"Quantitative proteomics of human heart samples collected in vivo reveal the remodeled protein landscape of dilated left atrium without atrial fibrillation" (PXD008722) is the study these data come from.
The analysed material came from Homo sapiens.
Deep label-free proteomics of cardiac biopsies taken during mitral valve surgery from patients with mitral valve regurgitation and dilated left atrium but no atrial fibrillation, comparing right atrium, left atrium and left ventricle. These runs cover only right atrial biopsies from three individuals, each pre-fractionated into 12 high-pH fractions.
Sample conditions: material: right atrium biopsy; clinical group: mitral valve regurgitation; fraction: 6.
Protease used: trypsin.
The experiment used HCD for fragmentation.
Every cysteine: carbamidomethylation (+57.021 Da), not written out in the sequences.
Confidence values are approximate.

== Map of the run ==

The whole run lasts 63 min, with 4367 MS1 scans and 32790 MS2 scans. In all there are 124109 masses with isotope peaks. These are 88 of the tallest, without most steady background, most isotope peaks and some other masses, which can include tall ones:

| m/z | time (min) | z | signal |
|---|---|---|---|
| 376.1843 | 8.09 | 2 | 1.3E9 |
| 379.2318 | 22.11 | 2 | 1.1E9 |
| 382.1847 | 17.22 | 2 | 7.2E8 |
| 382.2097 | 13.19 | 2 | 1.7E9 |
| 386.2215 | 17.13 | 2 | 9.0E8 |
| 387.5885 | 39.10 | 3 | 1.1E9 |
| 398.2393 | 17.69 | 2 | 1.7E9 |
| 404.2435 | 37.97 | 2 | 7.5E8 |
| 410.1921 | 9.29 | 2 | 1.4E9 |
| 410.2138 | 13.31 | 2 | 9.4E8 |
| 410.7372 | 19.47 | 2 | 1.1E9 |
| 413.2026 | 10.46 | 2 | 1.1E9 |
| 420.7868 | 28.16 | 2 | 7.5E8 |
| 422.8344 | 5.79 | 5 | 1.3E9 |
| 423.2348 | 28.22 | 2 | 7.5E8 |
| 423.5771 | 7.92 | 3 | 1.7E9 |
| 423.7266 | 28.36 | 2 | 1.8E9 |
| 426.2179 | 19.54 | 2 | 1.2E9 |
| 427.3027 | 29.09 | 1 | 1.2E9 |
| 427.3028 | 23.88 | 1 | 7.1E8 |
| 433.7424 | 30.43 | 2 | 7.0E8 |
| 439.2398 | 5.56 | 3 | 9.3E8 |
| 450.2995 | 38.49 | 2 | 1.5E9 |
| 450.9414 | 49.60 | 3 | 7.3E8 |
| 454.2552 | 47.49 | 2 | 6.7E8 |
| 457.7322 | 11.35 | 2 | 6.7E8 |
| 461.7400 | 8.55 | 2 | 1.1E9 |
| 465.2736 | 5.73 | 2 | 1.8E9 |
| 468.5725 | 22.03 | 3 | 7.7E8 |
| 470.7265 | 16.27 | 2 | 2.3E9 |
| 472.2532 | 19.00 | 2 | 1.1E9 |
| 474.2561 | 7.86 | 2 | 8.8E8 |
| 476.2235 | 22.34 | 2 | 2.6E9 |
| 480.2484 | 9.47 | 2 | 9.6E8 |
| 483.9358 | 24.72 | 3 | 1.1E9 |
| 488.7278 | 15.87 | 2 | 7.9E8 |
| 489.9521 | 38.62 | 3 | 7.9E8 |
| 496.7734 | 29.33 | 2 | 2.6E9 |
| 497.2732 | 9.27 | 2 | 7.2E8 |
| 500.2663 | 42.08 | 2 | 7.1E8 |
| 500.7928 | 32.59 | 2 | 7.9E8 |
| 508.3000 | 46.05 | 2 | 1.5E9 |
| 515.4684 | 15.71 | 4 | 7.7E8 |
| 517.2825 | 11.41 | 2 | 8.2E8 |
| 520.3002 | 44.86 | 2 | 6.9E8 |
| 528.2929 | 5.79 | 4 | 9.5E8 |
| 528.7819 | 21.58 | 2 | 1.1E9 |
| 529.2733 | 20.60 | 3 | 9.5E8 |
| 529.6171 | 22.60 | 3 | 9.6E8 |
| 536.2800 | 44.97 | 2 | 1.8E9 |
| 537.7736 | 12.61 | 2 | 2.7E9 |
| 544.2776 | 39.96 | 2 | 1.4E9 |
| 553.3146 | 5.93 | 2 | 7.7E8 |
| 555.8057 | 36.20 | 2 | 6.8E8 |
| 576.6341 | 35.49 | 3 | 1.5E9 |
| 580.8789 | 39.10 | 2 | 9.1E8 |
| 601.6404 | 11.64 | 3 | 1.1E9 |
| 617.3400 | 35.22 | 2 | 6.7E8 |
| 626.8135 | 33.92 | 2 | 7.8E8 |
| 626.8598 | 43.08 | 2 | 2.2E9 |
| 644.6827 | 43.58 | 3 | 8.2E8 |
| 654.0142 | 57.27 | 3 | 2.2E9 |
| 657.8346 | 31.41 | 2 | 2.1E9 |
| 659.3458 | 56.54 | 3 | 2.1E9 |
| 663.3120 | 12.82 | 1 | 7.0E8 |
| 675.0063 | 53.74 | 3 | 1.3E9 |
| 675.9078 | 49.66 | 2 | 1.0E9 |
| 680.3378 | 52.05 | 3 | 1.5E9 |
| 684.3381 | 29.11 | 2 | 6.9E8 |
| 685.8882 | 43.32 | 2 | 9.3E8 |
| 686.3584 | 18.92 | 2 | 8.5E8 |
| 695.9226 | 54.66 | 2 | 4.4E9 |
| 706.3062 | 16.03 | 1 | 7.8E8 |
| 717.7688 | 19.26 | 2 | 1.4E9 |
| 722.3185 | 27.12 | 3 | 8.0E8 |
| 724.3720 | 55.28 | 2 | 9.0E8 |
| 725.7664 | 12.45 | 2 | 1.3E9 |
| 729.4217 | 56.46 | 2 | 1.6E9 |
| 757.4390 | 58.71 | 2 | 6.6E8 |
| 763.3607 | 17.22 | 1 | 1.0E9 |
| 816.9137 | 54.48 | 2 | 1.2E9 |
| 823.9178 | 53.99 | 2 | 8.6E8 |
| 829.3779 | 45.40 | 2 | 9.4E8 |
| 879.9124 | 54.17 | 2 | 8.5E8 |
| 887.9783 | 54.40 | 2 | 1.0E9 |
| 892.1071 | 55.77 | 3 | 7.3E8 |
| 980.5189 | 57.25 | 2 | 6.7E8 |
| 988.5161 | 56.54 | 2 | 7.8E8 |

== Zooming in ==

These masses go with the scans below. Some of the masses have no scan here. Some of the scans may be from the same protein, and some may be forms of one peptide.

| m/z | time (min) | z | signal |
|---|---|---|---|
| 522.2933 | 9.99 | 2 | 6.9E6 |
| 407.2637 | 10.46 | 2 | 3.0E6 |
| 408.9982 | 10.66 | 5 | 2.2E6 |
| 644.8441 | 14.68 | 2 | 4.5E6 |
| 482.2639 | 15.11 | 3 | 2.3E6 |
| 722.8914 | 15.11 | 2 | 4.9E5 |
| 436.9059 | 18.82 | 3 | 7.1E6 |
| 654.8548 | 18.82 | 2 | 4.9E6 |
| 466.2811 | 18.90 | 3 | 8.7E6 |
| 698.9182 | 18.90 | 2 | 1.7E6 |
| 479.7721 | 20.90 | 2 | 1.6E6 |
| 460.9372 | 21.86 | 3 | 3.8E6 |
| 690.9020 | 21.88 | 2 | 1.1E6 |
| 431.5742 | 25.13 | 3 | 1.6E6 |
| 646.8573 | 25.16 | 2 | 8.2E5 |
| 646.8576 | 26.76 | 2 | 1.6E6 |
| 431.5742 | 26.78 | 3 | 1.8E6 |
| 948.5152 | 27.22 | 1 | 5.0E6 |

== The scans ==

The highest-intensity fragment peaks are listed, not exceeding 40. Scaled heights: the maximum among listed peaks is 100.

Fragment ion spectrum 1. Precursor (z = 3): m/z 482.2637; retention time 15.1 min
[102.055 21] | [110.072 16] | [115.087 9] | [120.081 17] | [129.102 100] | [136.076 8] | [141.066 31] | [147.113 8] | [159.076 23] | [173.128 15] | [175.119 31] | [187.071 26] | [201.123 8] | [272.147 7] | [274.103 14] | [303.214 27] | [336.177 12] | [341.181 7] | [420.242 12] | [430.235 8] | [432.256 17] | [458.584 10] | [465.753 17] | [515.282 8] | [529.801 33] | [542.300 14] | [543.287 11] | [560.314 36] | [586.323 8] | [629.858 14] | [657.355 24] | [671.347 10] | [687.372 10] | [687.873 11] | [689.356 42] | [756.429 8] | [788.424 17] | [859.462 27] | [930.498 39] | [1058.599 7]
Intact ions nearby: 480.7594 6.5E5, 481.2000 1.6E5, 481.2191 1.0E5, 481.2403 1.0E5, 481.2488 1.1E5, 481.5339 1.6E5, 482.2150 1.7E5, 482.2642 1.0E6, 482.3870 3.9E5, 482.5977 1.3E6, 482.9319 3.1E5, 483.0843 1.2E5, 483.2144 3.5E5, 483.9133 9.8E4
Ranked matches: {"ADSLKAAVEQEKR": "very high"}
From: Early endosome antigen 1 (EEA1, Q15075)
Marked peaks:
E immonium	102.055
a2	159.076
internal SL-CO	173.128
y1	175.119
b2	187.071
internal SL	201.123
y4-NH3^2+	272.147
b3	274.103
y2	303.214
y5-H2O^2+	336.177
y11^3+	420.242
y7^2+	430.235
y3	432.256
y12^3+	458.584
y8^2+	465.753
b5	515.282
y9^2+	529.801
y4-H2O	542.300
y4-NH3	543.287
y4	560.314
b6	586.323
y11^2+	629.858
b7	657.355
y5-H2O	671.347
y12^2+	687.372
y12^2+ iso1	687.873
y5	689.356
b8	756.429
y6	788.424
y7	859.462
y8	930.498
y9	1058.599

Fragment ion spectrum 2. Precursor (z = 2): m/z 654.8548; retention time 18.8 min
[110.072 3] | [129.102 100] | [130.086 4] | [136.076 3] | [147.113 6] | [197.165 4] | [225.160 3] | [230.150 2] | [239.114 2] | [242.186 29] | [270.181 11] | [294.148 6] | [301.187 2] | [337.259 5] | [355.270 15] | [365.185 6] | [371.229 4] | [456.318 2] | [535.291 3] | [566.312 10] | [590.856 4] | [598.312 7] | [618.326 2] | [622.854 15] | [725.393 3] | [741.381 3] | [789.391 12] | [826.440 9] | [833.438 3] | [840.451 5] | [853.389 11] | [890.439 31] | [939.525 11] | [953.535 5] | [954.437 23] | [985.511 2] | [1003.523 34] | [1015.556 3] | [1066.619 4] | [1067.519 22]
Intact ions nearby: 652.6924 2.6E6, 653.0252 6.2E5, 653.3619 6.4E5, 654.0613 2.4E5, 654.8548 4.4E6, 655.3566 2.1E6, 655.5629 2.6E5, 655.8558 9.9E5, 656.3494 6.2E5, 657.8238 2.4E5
Ranked matches: {"LKITGNM(ox)GLAM(ox)K": "very high"}
From: Sterol carrier protein 2 (SCP2, P22307)
Marked peaks:
y1-H2O	129.102
y1-NH3	130.086
y1	147.113
b2-NH3	225.160
y2-CH4SO	230.150
b2	242.186
y2	294.148
y3-CH4SO	301.187
b3-H2O	337.259
b3	355.270
y3	365.185
b4	456.318
y5	535.291
y11-CH4SO^2+	566.312
y11^2+	598.312
y6-CH4SO	618.326
p-CH4SO^2+	622.854
y8-CH4SO	789.391
y8	853.389
y9-CH4SO	890.439
y9	954.437
y10-CH4SO	1003.523
b10	1015.556
y10	1067.519

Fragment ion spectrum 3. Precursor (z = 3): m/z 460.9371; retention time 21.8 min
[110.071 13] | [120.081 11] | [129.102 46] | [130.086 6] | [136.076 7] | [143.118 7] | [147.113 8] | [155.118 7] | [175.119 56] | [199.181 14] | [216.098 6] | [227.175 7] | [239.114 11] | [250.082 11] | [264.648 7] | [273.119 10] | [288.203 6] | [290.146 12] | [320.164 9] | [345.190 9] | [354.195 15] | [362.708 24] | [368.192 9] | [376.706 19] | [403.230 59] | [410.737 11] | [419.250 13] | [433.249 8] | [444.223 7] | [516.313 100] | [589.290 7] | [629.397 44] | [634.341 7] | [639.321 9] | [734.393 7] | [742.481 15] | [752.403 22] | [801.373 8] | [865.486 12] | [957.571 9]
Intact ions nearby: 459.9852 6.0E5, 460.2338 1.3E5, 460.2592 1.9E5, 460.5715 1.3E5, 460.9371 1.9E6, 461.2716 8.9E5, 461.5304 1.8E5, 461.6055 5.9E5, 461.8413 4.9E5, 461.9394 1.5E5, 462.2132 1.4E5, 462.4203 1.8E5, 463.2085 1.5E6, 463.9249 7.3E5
Ranked matches: {"GKTHSQLLIIDR": "very high"}
From: Syntaxin-binding protein 3 (STXBP3, O00186)
Marked peaks:
H immonium	110.071
y1	175.119
internal LL-CO	199.181
internal SQ	216.098
internal LL	227.175
internal TH	239.114
y2-NH3	273.119
y2	290.146
b6^2+	320.164
b7-NH3^2+	368.192
b7^2+	376.706
y3	403.230
b8^2+	433.249
y4	516.313
y5	629.397
b6	639.321
b7-H2O	734.393
y6	742.481
b7	752.403
b8	865.486
y8	957.571

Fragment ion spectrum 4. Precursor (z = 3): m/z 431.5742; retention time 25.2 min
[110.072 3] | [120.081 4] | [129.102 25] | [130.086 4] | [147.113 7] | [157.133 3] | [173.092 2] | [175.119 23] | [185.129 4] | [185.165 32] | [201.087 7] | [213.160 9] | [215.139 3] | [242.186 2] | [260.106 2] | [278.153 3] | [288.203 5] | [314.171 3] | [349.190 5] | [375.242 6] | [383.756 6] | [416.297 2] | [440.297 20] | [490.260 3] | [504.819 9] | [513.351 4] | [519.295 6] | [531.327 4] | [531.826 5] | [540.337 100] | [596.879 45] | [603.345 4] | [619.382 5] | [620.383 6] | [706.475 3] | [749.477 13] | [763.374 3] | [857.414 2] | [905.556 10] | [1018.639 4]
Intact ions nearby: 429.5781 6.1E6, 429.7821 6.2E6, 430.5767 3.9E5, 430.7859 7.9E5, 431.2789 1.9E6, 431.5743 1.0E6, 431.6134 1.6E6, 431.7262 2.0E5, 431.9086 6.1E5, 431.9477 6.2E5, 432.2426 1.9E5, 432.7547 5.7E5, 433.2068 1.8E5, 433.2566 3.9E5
Compared with scan 2, the neutral mass is about 15.99 Da lighter. The peaks in common include that scan's b2 and y1. Shifted by that mass: that scan's y2 to 278.153, y3 to 349.190, y5 to 519.295.
Ranked matches: {"LKITGNM(ox)GLAMK": "high"}
From: Sterol carrier protein 2 (SCP2, P22307)
Marked peaks:
y1-H2O	129.102
y1-NH3	130.086
y1	147.113
b2	242.186
y2	278.153
y3	349.190
y5	519.295

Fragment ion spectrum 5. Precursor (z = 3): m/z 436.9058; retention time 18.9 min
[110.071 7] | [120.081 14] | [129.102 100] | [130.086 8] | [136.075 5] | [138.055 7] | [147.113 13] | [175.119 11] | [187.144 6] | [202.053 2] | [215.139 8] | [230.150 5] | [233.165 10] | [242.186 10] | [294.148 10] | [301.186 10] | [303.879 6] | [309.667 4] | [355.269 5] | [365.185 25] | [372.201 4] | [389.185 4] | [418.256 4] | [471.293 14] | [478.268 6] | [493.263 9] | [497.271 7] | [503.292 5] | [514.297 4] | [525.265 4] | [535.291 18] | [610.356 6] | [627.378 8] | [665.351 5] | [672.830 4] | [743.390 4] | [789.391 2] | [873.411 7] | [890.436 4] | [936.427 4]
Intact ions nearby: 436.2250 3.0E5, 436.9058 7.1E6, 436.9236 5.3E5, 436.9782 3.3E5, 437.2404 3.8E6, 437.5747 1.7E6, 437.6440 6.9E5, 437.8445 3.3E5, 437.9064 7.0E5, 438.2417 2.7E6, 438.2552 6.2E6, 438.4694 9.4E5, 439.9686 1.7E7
The same neutral mass as scan 2, in a different charge state and at about the same time. The peaks in common include that scan's b2, b3, y1, y2, y3 and y5.
Ranked matches: {"LKITGNM(ox)GLAM(ox)K": "very high"}
From: Sterol carrier protein 2 (SCP2, P22307)
Marked peaks:
y1-H2O	129.102
y1-NH3	130.086
y1	147.113
y2-CH4SO	230.150
b2	242.186
y2	294.148
y3-CH4SO	301.186
b3	355.269
y3	365.185
internal M(ox)GLA	389.185
y5-CH4SO	471.293
y4	478.268
y5	535.291
b6-NH3	610.356
b6	627.378
y8-CH4SO	789.391
y9-CH4SO	890.436
y9-H2O	936.427

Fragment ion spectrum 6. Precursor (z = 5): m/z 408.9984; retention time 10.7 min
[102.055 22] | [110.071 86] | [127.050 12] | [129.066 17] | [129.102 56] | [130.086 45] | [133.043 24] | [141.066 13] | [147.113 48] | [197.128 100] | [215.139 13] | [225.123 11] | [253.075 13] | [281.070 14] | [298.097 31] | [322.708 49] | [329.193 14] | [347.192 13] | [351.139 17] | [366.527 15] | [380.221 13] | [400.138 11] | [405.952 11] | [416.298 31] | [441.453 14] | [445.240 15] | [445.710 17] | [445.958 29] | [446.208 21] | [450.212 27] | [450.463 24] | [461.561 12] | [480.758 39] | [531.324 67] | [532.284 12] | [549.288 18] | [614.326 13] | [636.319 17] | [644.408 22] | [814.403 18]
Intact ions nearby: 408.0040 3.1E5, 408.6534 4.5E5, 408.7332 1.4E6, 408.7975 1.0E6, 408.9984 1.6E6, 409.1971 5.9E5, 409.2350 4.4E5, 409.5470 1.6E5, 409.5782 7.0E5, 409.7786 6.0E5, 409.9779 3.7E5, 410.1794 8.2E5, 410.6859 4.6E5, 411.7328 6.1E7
Ranked matches: {"ELCHTQSSHASLRADAEK isolated at M+1": "high"}
From: Ribosome-binding protein 1 (RRBP1, Q9P2E9)
Marked peaks:
a1	102.055
H immonium	110.071
y1-H2O	129.102
y1-NH3	130.086
C(cam) immonium	133.043
y1	147.113
a2	215.139
b2-H2O	225.123
y3	347.192
y10^3+	366.527
y8^2+	445.240
y9^2+	480.758
y10^2+	549.288
y12^2+	636.319

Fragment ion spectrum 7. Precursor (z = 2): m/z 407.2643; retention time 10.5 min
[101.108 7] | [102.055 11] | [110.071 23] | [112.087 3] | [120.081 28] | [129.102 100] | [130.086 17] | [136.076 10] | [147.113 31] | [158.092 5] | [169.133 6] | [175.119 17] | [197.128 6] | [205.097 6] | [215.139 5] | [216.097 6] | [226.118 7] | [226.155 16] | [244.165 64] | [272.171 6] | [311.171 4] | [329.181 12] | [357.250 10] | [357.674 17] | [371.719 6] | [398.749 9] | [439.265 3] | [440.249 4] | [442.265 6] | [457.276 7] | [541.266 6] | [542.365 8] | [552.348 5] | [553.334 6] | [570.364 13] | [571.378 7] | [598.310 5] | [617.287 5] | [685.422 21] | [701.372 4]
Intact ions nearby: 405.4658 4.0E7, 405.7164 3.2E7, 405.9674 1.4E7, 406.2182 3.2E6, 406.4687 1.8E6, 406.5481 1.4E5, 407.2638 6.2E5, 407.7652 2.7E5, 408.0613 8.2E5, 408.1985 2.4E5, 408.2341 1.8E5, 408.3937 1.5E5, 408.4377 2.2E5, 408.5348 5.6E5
Ranked matches: {"KNTILPK": "very high"}
From: Small ribosomal subunit protein uS14m (MRPS14, O60783)
Marked peaks:
a1	101.108
y1-H2O	129.102
y1-NH3	130.086
y1	147.113
b2-NH3	226.118
y2-H2O	226.155
y2	244.165
internal NTI-H2O	311.171
internal NTI	329.181
y3	357.250
p-NH3^2+	398.749
b4-H2O	439.265
b4-NH3	440.249
internal NTIL	442.265
b4	457.276
a5	542.365
b5-H2O	552.348
b5-NH3	553.334
b5	570.364
y5	571.378
y6	685.422

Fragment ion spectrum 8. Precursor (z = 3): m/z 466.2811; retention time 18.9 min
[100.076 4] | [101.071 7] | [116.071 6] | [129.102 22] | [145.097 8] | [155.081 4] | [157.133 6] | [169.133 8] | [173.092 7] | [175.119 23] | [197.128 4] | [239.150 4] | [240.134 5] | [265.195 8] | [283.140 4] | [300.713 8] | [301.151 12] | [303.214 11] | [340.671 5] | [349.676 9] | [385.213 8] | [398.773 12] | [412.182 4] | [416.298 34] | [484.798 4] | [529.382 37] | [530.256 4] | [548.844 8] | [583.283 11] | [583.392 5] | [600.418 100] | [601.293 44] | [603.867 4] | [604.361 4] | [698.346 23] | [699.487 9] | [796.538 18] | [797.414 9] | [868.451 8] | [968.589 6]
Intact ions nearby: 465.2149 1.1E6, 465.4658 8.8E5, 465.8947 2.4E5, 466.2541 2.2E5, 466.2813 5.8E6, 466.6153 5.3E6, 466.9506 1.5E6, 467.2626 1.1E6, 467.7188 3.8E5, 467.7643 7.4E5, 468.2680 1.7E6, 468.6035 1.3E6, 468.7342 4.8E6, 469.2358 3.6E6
Ranked matches: {"ATQKGDPVAILKR": "very high"}
From: Ribosome-binding protein 1 (RRBP1, Q9P2E9)
Marked peaks:
Q immonium	101.071
a2	145.097
b2-H2O	155.081
internal PV-CO	169.133
b2	173.092
y1	175.119
internal PV	197.128
y4^2+	265.195
b3-H2O	283.140
y5^2+	300.713
b3	301.151
y2	303.214
b7-H2O^2+	340.671
b7^2+	349.676
y7^2+	398.773
y3	416.298
y9^2+	484.798
y4	529.382
y10^2+	548.844
b6-H2O	583.283
y5-NH3	583.392
y5	600.418
b6	601.293
y11-H2O^2+	603.867
y11-NH3^2+	604.361
b7	698.346
y6	699.487
y7	796.538
b8	797.414
b9	868.451
y9	968.589

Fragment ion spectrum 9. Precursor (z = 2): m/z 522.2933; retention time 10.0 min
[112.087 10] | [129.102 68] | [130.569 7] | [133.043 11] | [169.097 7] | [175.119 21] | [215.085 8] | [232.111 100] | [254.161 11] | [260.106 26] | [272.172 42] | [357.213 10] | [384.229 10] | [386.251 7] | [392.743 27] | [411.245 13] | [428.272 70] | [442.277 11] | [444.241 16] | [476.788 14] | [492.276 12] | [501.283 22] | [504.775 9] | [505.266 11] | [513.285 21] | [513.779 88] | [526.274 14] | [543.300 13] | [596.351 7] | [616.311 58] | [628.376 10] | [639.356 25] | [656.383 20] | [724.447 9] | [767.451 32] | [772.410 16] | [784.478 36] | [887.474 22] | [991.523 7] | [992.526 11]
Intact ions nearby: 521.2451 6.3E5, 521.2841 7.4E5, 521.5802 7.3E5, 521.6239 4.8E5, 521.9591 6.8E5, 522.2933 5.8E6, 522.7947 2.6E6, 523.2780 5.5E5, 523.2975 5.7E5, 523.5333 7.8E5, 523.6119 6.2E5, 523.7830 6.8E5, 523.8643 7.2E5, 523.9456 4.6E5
Ranked matches: {"CVKLDRPR": "very high"}
From: cAMP-dependent protein kinase type I-alpha regulatory subunit (PRKAR1A, P10644) (or a close relative)
Marked peaks:
R-NH3 immonium	112.087
a1	133.043
y1	175.119
a2	232.111
y2-H2O	254.161
b2	260.106
y2	272.172
internal KLD	357.213
y6-NH3^2+	384.229
y6^2+	392.743
y3-NH3	411.245
y3	428.272
y7^2+	442.277
b4	501.283
p-H2O^2+	513.285
p-NH3^2+	513.779
y4-NH3	526.274
y4	543.300
b5	616.311
y5-NH3	639.356
y5	656.383
y6-NH3	767.451
b6	772.410
y6	784.478

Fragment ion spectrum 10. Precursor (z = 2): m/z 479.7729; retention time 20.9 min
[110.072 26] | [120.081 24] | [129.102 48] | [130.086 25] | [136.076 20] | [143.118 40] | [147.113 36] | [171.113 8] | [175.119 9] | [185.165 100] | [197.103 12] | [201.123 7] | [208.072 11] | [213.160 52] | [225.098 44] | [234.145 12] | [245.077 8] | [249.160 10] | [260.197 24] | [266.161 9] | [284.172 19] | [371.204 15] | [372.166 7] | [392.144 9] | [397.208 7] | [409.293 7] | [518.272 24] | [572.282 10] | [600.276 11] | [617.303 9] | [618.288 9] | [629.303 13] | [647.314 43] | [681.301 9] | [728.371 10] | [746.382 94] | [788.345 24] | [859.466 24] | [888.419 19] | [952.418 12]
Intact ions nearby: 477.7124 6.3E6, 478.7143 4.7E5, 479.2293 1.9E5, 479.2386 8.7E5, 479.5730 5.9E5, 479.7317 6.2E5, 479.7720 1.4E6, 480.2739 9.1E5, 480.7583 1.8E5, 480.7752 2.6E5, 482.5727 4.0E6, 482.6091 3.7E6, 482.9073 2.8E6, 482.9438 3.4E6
Ranked matches: {"VLVEFSHK": "very high"}
From: COMM domain-containing protein 10 (COMMD10, Q9Y6G5)
Marked peaks:
H immonium	110.072
F immonium	120.081
y1-H2O	129.102
y1-NH3	130.086
y1	147.113
a2	185.165
internal SH-CO	197.103
b2	213.160
internal SH	225.098
y2-H2O	266.161
y2	284.172
y3	371.204
internal FSH	372.166
y4	518.272
y5-H2O	629.303
y5	647.314
y6-H2O	728.371
y6	746.382
y7	859.466

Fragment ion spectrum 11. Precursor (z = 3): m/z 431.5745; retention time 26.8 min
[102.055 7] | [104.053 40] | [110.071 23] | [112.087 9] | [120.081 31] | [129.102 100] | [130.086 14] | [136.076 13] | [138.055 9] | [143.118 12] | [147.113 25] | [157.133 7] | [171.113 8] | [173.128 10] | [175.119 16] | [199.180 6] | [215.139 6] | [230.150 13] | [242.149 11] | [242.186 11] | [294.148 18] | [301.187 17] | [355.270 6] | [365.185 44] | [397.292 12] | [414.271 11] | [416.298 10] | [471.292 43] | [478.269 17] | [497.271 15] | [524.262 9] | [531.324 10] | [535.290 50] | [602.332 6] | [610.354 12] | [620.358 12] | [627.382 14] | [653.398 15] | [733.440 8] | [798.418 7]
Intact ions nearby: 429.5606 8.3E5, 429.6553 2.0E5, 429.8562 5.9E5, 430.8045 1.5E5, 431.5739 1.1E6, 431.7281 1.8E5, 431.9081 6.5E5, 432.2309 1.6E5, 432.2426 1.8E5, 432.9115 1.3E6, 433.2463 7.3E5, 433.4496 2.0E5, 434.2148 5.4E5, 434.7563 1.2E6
Relative to scan 2, the neutral mass is about 15.99 Da lighter. Recurring here: scan 2's b2, b3, y1, y2, y3 and y5.
Ranked matches: {"LKITGNMGLAM(ox)K": "very high"}
From: Sterol carrier protein 2 (SCP2, P22307)
Marked peaks:
M immonium	104.053
y1-H2O	129.102
y1-NH3	130.086
y1	147.113
y2-CH4SO	230.150
internal GLA	242.149
b2	242.186
y2	294.148
y3-CH4SO	301.187
b3	355.270
y3	365.185
y4-CH4SO	414.271
y5-CH4SO	471.292
y4	478.269
y5	535.290
y6-CH4SO	602.332
b6-NH3	610.354
b6	627.382
b8-NH3	798.418

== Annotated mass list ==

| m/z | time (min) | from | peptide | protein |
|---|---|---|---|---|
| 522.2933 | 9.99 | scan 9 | CVKLDRPR | PRKAR1A (or a close relative) |
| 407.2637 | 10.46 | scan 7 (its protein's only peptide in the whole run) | KNTILPK | MRPS14 (rests on one peptide) |
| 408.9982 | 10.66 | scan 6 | ELCHTQSSHASLRADAEK isolated at M+1 | RRBP1 |
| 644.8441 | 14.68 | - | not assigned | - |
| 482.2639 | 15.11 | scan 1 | ADSLKAAVEQEKR | EEA1 |
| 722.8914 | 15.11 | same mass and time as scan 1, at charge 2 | ADSLKAAVEQEKR | EEA1 |
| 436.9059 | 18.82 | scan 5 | LKITGNM(ox)GLAM(ox)K | SCP2 |
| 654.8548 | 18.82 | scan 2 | LKITGNM(ox)GLAM(ox)K | SCP2 |
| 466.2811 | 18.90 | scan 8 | ATQKGDPVAILKR | RRBP1 |
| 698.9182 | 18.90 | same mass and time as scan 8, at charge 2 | ATQKGDPVAILKR | RRBP1 |
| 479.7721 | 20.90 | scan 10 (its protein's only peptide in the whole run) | VLVEFSHK | COMMD10 (rests on one peptide) |
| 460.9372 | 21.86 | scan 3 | GKTHSQLLIIDR | STXBP3 |
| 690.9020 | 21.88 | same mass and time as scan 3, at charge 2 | GKTHSQLLIIDR | STXBP3 |
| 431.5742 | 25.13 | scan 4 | LKITGNM(ox)GLAMK | SCP2 |
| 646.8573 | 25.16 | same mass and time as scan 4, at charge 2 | LKITGNM(ox)GLAMK | SCP2 |
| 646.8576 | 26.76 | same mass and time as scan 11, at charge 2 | LKITGNMGLAM(ox)K | SCP2 |
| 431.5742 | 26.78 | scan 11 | LKITGNMGLAM(ox)K | SCP2 |
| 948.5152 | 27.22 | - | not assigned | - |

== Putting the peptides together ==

- Scans 6 and 8: 2 peptides of Ribosome-binding protein 1 (RRBP1, Q9P2E9). These scans cover residues 688-700 and 890-907 of its 1410 residues.